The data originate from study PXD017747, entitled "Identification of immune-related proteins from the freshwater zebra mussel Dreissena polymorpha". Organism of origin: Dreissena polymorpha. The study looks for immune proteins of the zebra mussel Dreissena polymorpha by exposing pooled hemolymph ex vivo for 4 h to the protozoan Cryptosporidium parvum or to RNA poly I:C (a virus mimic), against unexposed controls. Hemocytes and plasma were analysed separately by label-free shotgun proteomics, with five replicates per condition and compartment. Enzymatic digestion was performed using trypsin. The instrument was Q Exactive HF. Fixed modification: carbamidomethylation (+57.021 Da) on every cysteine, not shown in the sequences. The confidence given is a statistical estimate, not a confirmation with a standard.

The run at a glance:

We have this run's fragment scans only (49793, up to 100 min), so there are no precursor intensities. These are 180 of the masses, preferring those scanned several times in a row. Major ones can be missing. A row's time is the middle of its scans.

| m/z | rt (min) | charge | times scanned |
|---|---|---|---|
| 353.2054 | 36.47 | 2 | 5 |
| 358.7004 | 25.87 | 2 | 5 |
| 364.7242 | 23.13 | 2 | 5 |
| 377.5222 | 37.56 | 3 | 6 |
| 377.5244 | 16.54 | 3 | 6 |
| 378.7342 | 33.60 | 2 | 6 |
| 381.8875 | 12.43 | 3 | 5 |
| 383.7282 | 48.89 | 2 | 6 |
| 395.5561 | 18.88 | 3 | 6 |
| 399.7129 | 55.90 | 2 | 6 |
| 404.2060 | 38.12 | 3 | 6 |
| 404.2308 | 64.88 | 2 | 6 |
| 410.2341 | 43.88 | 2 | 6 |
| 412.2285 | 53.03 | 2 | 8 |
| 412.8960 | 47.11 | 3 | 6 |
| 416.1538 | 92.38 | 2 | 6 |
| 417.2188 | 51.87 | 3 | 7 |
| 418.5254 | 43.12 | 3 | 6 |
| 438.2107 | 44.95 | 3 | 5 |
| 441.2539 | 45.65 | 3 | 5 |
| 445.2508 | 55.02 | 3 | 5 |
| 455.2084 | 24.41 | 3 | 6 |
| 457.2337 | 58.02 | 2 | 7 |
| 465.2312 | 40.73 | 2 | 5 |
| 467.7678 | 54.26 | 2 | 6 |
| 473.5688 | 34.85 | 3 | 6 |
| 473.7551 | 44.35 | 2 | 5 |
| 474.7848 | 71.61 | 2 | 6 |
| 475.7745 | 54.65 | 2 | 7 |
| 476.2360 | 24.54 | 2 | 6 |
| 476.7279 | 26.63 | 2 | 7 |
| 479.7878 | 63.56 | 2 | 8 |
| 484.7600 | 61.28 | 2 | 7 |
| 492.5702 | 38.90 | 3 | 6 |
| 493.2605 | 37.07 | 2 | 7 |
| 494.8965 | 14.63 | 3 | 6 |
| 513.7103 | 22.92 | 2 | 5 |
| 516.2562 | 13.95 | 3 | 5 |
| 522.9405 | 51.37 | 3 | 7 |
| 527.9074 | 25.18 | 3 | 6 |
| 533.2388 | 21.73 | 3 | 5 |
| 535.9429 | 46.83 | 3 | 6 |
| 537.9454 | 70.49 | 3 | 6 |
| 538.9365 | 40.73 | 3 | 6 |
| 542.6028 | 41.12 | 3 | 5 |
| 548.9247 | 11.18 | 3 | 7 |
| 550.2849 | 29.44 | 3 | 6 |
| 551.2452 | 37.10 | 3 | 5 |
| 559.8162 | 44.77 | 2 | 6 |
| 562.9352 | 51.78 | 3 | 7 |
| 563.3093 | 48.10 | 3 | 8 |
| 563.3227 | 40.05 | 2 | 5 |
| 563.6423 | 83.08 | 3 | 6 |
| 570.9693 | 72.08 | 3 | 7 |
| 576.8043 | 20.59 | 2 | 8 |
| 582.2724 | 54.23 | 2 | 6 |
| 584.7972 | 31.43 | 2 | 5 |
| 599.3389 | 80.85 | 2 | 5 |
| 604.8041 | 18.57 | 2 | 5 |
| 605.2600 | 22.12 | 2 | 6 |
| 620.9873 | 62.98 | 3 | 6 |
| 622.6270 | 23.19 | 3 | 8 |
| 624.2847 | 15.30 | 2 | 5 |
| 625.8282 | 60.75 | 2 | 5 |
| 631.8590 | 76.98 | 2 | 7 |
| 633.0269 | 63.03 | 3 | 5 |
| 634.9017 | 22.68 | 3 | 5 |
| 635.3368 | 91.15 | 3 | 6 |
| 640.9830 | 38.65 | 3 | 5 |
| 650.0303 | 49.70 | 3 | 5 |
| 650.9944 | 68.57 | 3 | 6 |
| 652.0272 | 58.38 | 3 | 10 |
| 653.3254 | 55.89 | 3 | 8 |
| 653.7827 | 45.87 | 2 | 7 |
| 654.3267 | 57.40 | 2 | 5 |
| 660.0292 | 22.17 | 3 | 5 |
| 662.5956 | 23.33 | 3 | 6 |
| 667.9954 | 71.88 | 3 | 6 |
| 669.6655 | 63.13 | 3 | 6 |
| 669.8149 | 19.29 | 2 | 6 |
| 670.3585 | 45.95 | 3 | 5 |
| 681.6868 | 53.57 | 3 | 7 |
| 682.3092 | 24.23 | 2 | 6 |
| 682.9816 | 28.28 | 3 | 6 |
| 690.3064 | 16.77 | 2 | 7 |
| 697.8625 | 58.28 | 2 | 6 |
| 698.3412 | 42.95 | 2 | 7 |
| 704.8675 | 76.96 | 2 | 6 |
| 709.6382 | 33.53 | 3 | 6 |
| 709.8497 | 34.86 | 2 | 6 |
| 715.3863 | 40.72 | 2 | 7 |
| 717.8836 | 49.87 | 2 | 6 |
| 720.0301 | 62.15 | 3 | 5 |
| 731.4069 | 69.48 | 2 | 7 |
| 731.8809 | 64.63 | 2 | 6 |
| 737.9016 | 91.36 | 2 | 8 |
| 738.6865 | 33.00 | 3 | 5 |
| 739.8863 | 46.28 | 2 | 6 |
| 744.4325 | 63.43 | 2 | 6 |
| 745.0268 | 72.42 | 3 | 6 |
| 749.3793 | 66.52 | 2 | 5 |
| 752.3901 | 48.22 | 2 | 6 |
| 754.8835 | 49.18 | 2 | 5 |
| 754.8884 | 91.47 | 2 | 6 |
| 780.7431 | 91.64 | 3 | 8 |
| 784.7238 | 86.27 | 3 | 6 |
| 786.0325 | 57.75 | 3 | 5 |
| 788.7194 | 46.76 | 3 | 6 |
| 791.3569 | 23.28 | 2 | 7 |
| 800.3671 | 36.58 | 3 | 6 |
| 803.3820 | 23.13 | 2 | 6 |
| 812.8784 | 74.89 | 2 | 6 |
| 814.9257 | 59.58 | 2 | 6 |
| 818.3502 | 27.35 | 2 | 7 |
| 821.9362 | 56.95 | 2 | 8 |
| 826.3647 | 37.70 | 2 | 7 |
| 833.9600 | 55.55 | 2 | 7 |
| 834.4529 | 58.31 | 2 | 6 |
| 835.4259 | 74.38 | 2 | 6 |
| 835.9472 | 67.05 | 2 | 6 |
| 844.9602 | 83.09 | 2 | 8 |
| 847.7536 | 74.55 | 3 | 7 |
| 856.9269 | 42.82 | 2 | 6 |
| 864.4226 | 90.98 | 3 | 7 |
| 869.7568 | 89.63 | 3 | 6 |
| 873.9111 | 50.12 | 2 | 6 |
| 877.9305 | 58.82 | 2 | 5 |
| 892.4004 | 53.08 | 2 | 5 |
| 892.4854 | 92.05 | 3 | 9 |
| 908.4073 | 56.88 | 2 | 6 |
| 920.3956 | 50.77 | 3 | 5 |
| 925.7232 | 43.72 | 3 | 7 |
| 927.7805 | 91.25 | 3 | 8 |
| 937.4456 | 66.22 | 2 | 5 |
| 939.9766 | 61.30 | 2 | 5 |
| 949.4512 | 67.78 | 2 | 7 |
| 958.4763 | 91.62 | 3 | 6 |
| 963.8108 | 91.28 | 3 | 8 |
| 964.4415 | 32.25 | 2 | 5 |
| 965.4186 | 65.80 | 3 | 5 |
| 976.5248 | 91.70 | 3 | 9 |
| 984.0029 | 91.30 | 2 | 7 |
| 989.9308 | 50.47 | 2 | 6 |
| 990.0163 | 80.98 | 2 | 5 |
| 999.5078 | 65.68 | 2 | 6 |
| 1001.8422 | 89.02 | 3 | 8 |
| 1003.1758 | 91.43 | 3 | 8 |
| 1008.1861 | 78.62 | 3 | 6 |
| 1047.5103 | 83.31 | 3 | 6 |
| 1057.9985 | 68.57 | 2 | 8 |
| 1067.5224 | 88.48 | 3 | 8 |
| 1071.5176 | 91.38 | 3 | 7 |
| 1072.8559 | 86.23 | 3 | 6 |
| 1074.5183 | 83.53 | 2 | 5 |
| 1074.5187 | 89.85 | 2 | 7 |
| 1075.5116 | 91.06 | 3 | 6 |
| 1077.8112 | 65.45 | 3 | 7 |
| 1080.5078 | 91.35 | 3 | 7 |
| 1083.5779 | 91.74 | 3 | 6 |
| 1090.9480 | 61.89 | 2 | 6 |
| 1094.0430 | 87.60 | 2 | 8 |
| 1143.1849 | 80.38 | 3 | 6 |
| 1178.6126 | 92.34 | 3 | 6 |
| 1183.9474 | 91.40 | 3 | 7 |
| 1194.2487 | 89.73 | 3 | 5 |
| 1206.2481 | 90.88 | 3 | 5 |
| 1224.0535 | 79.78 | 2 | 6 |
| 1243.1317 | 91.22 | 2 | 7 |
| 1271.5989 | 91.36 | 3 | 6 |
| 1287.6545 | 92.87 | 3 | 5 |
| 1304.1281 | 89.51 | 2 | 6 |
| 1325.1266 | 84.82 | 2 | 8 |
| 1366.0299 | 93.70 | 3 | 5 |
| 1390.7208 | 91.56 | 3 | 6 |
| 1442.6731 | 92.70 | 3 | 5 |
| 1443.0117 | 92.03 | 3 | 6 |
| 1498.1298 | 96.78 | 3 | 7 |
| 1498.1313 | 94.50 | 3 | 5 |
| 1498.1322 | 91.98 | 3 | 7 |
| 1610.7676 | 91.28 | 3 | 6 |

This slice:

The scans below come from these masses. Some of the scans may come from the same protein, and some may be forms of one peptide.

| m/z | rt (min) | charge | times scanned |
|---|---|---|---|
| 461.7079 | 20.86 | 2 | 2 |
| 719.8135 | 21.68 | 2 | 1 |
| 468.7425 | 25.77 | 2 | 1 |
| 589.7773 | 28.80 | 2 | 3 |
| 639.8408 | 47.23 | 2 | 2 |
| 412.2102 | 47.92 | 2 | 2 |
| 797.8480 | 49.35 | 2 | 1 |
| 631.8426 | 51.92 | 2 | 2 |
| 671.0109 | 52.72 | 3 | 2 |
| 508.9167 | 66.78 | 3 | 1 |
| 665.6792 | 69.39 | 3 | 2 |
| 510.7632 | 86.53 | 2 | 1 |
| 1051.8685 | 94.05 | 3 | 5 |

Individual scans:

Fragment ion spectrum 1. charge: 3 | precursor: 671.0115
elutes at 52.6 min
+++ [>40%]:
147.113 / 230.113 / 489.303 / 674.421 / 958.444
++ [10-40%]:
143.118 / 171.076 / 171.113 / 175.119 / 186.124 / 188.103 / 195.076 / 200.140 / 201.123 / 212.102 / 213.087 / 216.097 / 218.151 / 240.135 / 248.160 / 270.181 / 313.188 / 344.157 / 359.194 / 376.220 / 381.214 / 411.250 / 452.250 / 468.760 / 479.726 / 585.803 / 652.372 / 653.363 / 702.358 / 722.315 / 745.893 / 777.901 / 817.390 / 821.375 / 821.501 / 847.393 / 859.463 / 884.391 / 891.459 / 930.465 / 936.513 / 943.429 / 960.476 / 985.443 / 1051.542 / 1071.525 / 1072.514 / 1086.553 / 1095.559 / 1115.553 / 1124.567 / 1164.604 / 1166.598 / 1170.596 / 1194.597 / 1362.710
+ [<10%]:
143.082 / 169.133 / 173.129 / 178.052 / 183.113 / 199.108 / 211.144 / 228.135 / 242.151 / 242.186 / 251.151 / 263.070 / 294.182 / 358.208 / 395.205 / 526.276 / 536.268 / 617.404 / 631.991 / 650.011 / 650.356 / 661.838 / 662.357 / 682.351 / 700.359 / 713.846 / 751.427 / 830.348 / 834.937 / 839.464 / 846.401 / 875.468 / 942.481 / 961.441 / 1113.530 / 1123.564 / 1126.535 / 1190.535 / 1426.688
Best hit: TQNIKDM(+15.99)LDDFGKLQTK
ID confidence: 0.99
Not ruled out: -
Source protein: Uncharacterized protein (DPMN_066041, A0A9D4BUP2)
Fragment assignments: y1 147.113, b2-18 212.102, b2-17 213.087, b2 230.113, y2 248.160, b3 344.157, y3-18 358.208, y3-17 359.194, y3 376.220, y7^2 411.250, y8^2 468.760, y4 489.303, y9^2 526.276, y5 617.404, y6 674.421, b6-18 682.351, b6 700.359, y12^2 713.846, y13-64^2 745.893, y13^2 777.901, y7 821.501, b7 847.393, y15-64^2 859.463, y15^2 891.459, y8 936.513, b8-18 942.481, b8 960.476, y9 1051.542, b10-64 1126.535, b10 1190.535, y12 1426.688

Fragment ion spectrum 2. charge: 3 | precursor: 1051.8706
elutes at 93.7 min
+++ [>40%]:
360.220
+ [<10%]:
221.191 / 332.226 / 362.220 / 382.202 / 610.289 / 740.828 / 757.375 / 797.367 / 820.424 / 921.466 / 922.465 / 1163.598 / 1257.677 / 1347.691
Best hit: no peptide assigned

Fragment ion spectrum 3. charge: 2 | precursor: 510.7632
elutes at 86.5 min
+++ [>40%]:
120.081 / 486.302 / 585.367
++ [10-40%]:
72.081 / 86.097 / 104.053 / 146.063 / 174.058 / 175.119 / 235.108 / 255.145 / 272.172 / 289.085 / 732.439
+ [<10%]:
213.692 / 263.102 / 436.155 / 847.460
Best hit: (+42.01)-MDFVTLPR
ID confidence: 0.99
Not ruled out: -
Source protein: NADP-dependent oxidoreductase domain-containing protein (DPMN_057833, A0A9D4HCP2)
Fragment assignments: immonium V 72.081, immonium L/I 86.097, immonium M 104.053, immonium F 120.081, a1 146.063, b1 174.058, y1 175.119, int DF-28 235.108, y2-17 255.145, int DF 263.102, y2 272.172, b2 289.085, b3 436.155, y4 486.302, y5 585.367, y6 732.439, y7 847.460

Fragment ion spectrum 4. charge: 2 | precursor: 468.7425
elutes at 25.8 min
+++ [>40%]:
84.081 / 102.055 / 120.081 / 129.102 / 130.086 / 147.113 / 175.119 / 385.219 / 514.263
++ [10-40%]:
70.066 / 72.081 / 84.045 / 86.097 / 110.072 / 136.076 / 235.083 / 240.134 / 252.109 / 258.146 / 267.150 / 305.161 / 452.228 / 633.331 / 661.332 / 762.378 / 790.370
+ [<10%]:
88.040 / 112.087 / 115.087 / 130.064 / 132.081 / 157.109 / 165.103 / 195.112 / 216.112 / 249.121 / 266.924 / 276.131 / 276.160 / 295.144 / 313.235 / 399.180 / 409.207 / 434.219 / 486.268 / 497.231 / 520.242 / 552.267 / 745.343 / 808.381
Best hit: RLDEFEK
ID confidence: 0.65
Not ruled out: -
Source protein: Uncharacterized protein (DPMN_066041, A0A9D4BUP2), if the peptide is right
Fragment assignments: immonium E-18 84.045, immonium K-17 84.081, immonium L/I 86.097, immonium D 88.040, immonium E 102.055, immonium R-17 112.087, immonium F 120.081, y1-18 129.102, y1-17 130.086, y1 147.113, b4-17^2 249.121, y2-18 258.146, y2 276.160, b3 385.219, a4 486.268, b4-17 497.231, b4 514.263, y4 552.267, b5 661.332, a6 762.378, b6 790.370

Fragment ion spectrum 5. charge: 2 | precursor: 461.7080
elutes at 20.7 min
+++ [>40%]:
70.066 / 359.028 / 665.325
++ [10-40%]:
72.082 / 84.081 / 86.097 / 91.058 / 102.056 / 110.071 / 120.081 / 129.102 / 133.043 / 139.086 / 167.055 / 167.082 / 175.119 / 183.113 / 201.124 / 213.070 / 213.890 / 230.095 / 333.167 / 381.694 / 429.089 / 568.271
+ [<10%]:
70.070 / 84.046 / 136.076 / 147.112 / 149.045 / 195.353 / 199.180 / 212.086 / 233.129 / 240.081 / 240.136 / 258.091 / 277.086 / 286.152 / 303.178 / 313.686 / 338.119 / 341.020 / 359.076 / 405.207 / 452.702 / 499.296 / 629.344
Best hit: CPPYTER
ID confidence: 0.95
Not ruled out: -
Source protein: Uncharacterized protein (DPMN_066041, A0A9D4BUP2)
Fragment assignments: immonium P 70.066, immonium E-18 84.046, immonium E 102.056, a1 133.043, immonium Y 136.076, y1 175.119, a2 230.095, b2-18 240.081, b2 258.091, y2-18 286.152, y5^2 333.167, y6^2 381.694, y3 405.207, precursor-18^2 452.702, y4 568.271, y5 665.325

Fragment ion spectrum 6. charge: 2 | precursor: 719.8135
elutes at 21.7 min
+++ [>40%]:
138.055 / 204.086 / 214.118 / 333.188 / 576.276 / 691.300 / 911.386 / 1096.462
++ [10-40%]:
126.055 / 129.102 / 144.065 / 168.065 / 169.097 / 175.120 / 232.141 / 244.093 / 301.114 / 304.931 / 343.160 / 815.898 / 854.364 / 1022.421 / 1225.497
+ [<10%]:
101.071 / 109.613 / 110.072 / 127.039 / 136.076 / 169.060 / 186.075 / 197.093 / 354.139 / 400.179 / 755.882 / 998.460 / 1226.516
Best hit: VNEGQGYDQN(+0.98)TGR
ID confidence: 0.95
Not ruled out: VNEGQGYDQ(+0.98)NTGR (0.05)
Localization is not certain.
Source protein: C1q domain-containing protein (DPMN_143351, A0A9D4GDI4)
Fragment assignments (best match): immonium Q 101.071, immonium Y 136.076, y1 175.120, b2-17 197.093, b2 214.118, y2 232.141, int NE 244.093, int NEG 301.114, y3 333.188, b3 343.160, b4 400.179, y5 576.276, y6 691.300, y7 854.364, y8 911.386, y9-17 1022.421, y10 1096.462, y11 1225.497

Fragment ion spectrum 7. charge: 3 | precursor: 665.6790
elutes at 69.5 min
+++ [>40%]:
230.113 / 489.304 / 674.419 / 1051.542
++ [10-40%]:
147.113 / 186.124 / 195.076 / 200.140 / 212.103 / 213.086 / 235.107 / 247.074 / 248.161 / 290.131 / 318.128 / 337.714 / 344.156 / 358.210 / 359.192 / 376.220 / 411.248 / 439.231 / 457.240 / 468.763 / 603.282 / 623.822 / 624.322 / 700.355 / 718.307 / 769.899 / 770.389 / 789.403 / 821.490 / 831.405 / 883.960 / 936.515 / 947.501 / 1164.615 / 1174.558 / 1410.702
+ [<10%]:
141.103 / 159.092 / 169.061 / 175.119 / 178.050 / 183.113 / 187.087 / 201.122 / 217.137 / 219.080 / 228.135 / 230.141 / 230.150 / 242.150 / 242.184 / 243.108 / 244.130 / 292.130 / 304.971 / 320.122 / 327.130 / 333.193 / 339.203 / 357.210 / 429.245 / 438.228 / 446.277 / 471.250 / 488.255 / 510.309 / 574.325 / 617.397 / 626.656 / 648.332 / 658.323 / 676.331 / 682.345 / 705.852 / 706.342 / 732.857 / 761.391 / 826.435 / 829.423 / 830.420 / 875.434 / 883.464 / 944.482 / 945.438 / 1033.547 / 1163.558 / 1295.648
Against scan 1, this peptide measures about 16.00 Da lighter. Shared peaks include scan 1's y4, y5, y6, y7, y7^2, y8, y8^2 and y9. Moved by the same mass, divided by the ion's charge: scan 1's b7 to 831.405, b8 to 944.482, y12 to 1410.702, y12^2 to 705.852, y13^2 to 769.899.
Best hit: TQNIKDMLDDFGKLQTK
ID confidence: 0.99
Not ruled out: -
Source protein: Uncharacterized protein (DPMN_066041, A0A9D4BUP2)
Fragment assignments: y1 147.113, int GK 186.124, int NI-28 200.140, b2-18 212.103, b2-17 213.086, int DM-28 219.080, int NI 228.135, b2 230.113, y2-18 230.150, int LQ 242.150, int IK 242.184, int QN 243.108, int KD 244.130, int DM 247.074, y2 248.161, int DFG 320.122, b3-17 327.130, int FGK 333.193, y6^2 337.714, b3 344.156, y3-18 358.210, y3-17 359.192, y3 376.220, y7^2 411.248, a4 429.245, b4-18 439.231, int FGKL 446.277, b4 457.240, y8^2 468.763, int IKDM 488.255, y4 489.304, y5 617.397, y11^2 648.332, y6 674.419, b6-18 682.345, b6 700.355, y12^2 705.852, y13-17^2 761.391, y13^2 769.899, y7 821.490, y14^2 826.435, b7 831.405, y15^2 883.464, y15^2 isotope 883.960, y8 936.515, b8 944.482, y16^2 947.501, y9 1051.542, y10 1164.615, y12 1410.702

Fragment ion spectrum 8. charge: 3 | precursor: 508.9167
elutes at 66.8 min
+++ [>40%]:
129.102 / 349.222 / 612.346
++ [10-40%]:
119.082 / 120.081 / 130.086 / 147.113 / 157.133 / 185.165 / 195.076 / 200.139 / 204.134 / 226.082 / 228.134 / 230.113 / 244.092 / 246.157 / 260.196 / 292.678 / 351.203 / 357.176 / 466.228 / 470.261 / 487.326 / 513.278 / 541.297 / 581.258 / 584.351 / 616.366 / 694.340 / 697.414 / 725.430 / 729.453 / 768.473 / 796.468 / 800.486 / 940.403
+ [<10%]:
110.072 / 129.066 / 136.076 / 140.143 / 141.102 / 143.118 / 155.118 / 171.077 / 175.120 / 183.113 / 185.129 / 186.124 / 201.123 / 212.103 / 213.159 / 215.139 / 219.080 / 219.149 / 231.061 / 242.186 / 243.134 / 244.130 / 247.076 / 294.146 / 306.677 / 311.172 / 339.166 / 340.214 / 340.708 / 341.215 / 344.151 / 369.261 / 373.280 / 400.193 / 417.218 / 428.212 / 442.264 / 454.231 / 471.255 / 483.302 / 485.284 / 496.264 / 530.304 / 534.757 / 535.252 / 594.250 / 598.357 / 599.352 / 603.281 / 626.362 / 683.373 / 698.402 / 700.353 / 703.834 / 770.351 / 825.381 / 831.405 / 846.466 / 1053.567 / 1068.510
Compared with scan 7, this peptide measures about 470.29 Da lighter. Shared peaks include scan 7's b2, b3, b6, b7 and y1. Shifted by that mass: scan 7's y6 to 204.134 (y2 here), y7 to 351.203 (y3 here), y8 to 466.228 (y4 here), y9 to 581.258 (y5 here), y10 to 694.340 (y6 here).
Best hit: TQNIKDMLDDFGK
ID confidence: 0.99
Not ruled out: -
Source protein: Uncharacterized protein (DPMN_066041, A0A9D4BUP2)
Fragment assignments: immonium F 120.081, y1-18 129.102, y1-17 130.086, y1 147.113, y2-18 186.124, y2 204.134, b2-18 212.103, b2 230.113, y6-17^2 339.166, b3 344.151, y3 351.203, y4 466.228, int NIKD 471.255, y9^2 534.757, y5 581.258, y6 694.340, b6 700.353, y12-17^2 703.834, y7 825.381, b7 831.405, y8 940.403, y9 1068.510

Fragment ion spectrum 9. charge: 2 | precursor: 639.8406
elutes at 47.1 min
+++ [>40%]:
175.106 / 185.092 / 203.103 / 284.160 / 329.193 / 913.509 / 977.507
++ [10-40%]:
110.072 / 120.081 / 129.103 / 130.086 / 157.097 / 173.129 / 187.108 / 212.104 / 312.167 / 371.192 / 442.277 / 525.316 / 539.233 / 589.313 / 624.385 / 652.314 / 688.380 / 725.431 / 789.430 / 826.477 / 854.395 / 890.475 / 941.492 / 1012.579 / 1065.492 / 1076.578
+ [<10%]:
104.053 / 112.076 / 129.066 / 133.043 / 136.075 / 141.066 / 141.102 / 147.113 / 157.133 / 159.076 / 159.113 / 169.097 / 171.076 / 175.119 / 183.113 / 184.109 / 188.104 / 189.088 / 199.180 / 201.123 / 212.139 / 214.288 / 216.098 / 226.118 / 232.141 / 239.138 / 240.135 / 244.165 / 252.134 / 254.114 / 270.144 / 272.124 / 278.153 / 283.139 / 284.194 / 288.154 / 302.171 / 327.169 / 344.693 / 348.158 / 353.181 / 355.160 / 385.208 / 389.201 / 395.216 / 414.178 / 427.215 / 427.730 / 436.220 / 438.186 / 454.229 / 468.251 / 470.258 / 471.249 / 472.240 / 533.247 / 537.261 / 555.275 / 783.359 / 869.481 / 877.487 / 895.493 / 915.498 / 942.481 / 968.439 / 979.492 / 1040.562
Best hit: TTVSTTVM(+15.99)IPGR
ID confidence: 0.99
Not ruled out: -
Source protein: Uncharacterized protein (DPMN_066041, A0A9D4BUP2)
Fragment assignments: immonium M 104.053, int VS-28 159.113, int VS-18 169.097, int ST-18 171.076, int TV-28 173.129, a2 175.106, y1 175.119, int TV-18 183.113, b2-18 185.092, int VS 187.108, int ST 189.088, int TV 201.123, b2 203.103, y2 232.141, int TVS-18 270.144, b3-18 284.160, int TVS 288.154, b3 302.171, y3-17 312.167, y3 329.193, y6^2 344.693, int TVM(+15.99) 348.158, b4-18 371.192, b4 389.201, y7^2 395.216, y4 442.277, b5-18 472.240, y5-64 525.316, y5 589.313, y6-64 624.385, y6 688.380, y7-64 725.431, y7 789.430, y8-64 826.477, y8 890.475, y9-64 913.509, y9 977.507, y10-64 1012.579, b11-64 1040.562, y10 1076.578
Looks chimeric with: TNPNAMLTCMK, charge 2, m/z 640.79; its peaks: y1 147.113, b2 216.098, y2 278.153, y3 438.186, y4 539.233, y5 652.314, y6 783.359, y7 854.395, y8 968.439, y9 1065.492

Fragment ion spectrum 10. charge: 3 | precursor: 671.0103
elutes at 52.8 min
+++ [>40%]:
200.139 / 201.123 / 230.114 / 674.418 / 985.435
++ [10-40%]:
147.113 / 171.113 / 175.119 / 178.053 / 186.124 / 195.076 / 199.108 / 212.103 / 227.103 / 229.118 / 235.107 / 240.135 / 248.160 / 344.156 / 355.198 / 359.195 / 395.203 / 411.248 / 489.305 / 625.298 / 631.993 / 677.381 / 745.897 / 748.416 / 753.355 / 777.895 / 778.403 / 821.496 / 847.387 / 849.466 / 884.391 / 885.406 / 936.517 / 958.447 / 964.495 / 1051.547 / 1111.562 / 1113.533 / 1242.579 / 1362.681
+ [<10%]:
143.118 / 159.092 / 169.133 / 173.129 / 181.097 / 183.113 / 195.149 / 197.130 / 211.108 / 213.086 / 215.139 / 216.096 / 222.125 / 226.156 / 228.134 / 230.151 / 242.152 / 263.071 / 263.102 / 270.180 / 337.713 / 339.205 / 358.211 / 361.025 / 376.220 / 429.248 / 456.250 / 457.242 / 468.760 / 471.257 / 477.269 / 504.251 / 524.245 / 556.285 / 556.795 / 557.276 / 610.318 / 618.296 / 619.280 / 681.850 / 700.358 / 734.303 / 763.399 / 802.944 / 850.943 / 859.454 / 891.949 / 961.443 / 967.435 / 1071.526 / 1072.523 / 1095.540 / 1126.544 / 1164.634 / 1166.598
Same precursor as scan 1 and at about the same time. The peaks in common include scan 1's y4, y6, y7, y7^2, y8, y8^2, y9 and y13^2.
Best hit: TQNIKDM(+15.99)LDDFGKLQTK
ID confidence: 0.99
Not ruled out: -
Source protein: Uncharacterized protein (DPMN_066041, A0A9D4BUP2)
Fragment assignments: y1 147.113, b2-18 212.103, b2-17 213.086, b2 230.114, y2-18 230.151, y2 248.160, y6^2 337.713, b3 344.156, y3-18 358.211, y3-17 359.195, y3 376.220, y7^2 411.248, a4 429.248, b4 457.242, y8^2 468.760, int NIKD 471.257, y4 489.305, int IKDM(+15.99) 504.251, y6 674.418, b6 700.358, y13-64^2 745.897, b13-17^2 753.355, y13^2 777.895, y13^2 isotope 778.403, y7 821.496, b7 847.387, y8 936.517, y9 1051.547, b10-64 1126.544, y10 1164.634, y12-64 1362.681
Looks chimeric with: DIFDTASIDKSK, charge 2, m/z 670.34; its peaks: b2 229.118, y4 477.269, y6 677.381, y7 748.416, y8 849.466, y9 964.495, y10 1111.562

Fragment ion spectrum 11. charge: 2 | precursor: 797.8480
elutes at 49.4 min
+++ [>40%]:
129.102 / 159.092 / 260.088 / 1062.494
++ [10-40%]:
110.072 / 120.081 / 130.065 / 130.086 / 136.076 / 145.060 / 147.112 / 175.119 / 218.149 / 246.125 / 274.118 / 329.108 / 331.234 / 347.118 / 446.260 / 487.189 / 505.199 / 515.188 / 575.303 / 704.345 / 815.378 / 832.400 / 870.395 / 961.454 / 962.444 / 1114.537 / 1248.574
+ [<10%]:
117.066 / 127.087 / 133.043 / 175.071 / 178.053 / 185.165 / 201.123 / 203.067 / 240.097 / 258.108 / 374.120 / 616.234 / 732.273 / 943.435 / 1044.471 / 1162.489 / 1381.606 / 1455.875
Best hit: SGDSWTEQEEDIAK
ID confidence: 0.99
Not ruled out: -
Source protein: Dihydropteridine reductase (DPMN_164062, A0A9D4EX11)
Fragment assignments: a2 117.066, y1-18 129.102, y1-17 130.086, b2 145.060, y1 147.112, immonium W 159.092, int DS-28 175.071, y2-17 201.123, int DS 203.067, y2 218.149, int EQ-18 240.097, int SW-28 246.125, int EQ 258.108, b3 260.088, int SW 274.118, b4-18 329.108, y3 331.234, b4 347.118, int EED 374.120, y4 446.260, b5-18 515.188, y5 575.303, b6-18 616.234, y6 704.345, y7-17 815.378, y7 832.400, y8-18 943.435, y8 961.454, y9 1062.494, y10 1248.574

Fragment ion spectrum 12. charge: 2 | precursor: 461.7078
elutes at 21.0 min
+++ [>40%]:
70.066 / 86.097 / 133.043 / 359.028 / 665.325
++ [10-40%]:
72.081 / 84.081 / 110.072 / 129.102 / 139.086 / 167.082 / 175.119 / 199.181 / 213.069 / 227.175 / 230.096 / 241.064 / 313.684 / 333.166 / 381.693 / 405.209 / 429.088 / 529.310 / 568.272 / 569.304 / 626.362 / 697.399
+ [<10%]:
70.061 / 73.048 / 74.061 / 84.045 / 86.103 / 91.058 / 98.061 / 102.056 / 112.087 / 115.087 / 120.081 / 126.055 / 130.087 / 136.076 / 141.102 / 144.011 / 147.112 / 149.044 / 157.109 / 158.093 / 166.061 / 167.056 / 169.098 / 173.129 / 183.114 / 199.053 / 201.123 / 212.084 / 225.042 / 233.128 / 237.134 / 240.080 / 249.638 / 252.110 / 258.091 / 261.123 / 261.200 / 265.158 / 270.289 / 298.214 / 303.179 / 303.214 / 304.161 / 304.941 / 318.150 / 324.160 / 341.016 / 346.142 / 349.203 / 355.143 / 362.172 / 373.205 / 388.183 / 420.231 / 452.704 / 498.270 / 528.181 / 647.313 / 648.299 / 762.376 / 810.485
Same precursor as scan 5 and at about the same time. The peaks in common include scan 5's b2, y1, y3, y4, y5, y5^2 and y6^2.
Best hit: CPPYTER
ID confidence: 0.99
Not ruled out: -
Source protein: Uncharacterized protein (DPMN_066041, A0A9D4BUP2)
Fragment assignments: immonium P 70.066, immonium T 74.061, immonium E-18 84.045, immonium E 102.056, immonium R-17 112.087, a1 133.043, immonium Y 136.076, y1-18 157.109, y1-17 158.093, y1 175.119, a2 230.096, int PY-28 233.128, b2-18 240.080, b2 258.091, int PY 261.123, y2 304.161, y5-18^2 324.160, y5^2 333.166, b3 355.143, int PYT 362.172, y6^2 381.693, y3-17 388.183, y3 405.209, precursor-18^2 452.704, y4 568.272, y5-18 647.313, y5-17 648.299, y5 665.325, y6 762.376

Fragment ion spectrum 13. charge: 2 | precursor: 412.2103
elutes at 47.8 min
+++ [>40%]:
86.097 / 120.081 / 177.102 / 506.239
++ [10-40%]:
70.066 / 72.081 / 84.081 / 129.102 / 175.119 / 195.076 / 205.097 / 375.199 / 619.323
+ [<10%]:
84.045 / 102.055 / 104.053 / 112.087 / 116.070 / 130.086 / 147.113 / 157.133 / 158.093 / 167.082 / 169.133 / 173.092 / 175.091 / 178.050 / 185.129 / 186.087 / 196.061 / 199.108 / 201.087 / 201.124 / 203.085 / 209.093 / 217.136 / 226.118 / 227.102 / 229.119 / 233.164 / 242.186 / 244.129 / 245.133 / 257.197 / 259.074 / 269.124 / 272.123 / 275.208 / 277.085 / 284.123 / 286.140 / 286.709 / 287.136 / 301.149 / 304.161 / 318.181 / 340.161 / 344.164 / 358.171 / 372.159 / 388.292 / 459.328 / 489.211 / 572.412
Best hit: GFLMAER
ID confidence: 0.95
Not ruled out: -
Source protein: Uncharacterized protein (DPMN_066041, A0A9D4BUP2)
Fragment assignments: immonium E-18 84.045, immonium L/I 86.097, immonium E 102.055, immonium M 104.053, immonium R-17 112.087, immonium F 120.081, y1-17 158.093, int AE-28 173.092, int MA-28 175.091, y1 175.119, a2 177.102, int AE 201.087, int MA 203.085, b2 205.097, int LM-28 217.136, int LM 245.133, y2-17 287.136, y2 304.161, b3 318.181, y3-17 358.171, y3 375.199, y4-17 489.211, y4 506.239, y5 619.323

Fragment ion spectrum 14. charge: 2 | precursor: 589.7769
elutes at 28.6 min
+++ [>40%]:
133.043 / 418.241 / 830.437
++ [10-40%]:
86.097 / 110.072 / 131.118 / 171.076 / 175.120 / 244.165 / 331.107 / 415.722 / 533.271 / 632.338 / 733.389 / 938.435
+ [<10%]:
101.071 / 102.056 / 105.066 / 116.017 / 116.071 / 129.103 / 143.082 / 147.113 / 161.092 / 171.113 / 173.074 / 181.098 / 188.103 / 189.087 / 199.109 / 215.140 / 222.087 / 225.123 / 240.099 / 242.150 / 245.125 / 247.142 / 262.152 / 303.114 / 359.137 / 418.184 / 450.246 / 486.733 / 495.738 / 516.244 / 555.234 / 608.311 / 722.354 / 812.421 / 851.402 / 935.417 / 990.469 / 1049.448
Best hit: STCPTVDGVSR
ID confidence: 0.99
Not ruled out: -
Source protein: Uncharacterized protein (DPMN_066041, A0A9D4BUP2)
Fragment assignments: immonium C(cam) 133.043, a2 161.092, b2-18 171.076, int PT-28 171.113, y1 175.120, int PT-18 181.098, b2 189.087, int PT 199.109, y2-17 245.125, y2 262.152, b3-18 331.107, int TCP 359.137, y8^2 415.722, y4 418.241, y9-18^2 486.733, y9^2 495.738, y5-17 516.244, y5 533.271, y6 632.338, y7 733.389, y8-18 812.421, y8 830.437, y9 990.469

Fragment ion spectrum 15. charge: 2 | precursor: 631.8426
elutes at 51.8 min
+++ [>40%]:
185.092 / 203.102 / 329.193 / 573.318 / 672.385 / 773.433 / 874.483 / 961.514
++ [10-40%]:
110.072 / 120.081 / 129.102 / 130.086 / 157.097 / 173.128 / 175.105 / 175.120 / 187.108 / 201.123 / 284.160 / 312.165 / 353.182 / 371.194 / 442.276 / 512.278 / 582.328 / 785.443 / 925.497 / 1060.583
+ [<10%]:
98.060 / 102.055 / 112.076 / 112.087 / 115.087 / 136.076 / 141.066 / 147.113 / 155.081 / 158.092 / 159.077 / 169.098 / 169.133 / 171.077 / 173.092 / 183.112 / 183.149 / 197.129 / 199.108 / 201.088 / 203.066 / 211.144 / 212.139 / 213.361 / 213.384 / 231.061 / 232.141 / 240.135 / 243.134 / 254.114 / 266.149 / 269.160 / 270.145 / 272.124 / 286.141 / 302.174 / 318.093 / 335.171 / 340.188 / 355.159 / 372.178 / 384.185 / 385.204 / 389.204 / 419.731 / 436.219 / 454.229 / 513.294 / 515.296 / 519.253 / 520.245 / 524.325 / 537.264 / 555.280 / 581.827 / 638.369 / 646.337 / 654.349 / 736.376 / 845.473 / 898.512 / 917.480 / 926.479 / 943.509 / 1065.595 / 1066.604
Compared with scan 9, this peptide measures about 16.00 Da lighter. Shared peaks include scan 9's b2, b3, b4, y1, y2, y3 and y4. Moved by the same mass: that scan's y5 to 573.318, y6 to 672.385, y7 to 773.433, y8 to 874.483, y9 to 961.514.
Best hit: TTVSTTVMIPGR
ID confidence: 0.99
Not ruled out: -
Source protein: Uncharacterized protein (DPMN_066041, A0A9D4BUP2)
Fragment assignments: immonium R-17 112.087, int PG 155.081, y1-17 158.092, int VS-18 169.098, int TV-28 173.128, a2 175.105, y1 175.120, int TV-18 183.112, int IP-28 183.149, b2-18 185.092, int VS 187.108, int TV 201.123, b2 203.102, int IP 211.144, y2 232.141, b3-18 284.160, b3 302.174, y3-17 312.165, y3 329.193, b4-18 371.194, b4 389.204, y4 442.276, y5 573.318, y6 672.385, y7 773.433, y8 874.483, y9-18 943.509, y9 961.514, y10 1060.583

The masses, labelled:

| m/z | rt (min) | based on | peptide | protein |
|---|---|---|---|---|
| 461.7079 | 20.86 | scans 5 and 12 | CPPYTER | Uncharacterized protein (A0A9D4BUP2) |
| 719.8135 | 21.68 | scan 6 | VNEGQGYDQN(+0.98)TGR (site uncertain) | C1q domain-containing protein (A0A9D4GDI4) |
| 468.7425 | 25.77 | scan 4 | RLDEFEK (uncertain) | Uncharacterized protein (A0A9D4BUP2), if the peptide is right |
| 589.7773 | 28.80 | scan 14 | STCPTVDGVSR | Uncharacterized protein (A0A9D4BUP2) |
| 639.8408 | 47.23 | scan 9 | TTVSTTVM(+15.99)IPGR | Uncharacterized protein (A0A9D4BUP2) |
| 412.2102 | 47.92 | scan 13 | GFLMAER | Uncharacterized protein (A0A9D4BUP2) |
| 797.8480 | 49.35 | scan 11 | SGDSWTEQEEDIAK | Dihydropteridine reductase (A0A9D4EX11) |
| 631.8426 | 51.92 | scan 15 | TTVSTTVMIPGR | Uncharacterized protein (A0A9D4BUP2) |
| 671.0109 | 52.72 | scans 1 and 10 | TQNIKDM(+15.99)LDDFGKLQTK | Uncharacterized protein (A0A9D4BUP2) |
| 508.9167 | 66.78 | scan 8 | TQNIKDMLDDFGK | Uncharacterized protein (A0A9D4BUP2) |
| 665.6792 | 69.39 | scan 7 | TQNIKDMLDDFGKLQTK | Uncharacterized protein (A0A9D4BUP2) |
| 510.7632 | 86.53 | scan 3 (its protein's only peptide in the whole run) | (+42.01)-MDFVTLPR | NADP-dependent oxidoreductase domain-containing protein (A0A9D4HCP2) (rests on one peptide) |
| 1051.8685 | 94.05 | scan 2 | unlabelled | - |

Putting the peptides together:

- Scans 1, 5, 7, 8, 9, 10, 12, 13, 14 and 15: 6 peptides of Uncharacterized protein (DPMN_066041, A0A9D4BUP2). These scans cover residues 25-41, 62-72, 142-153, 166-172 and 216-222 of its 233 residues. Scan 4 may belong here too.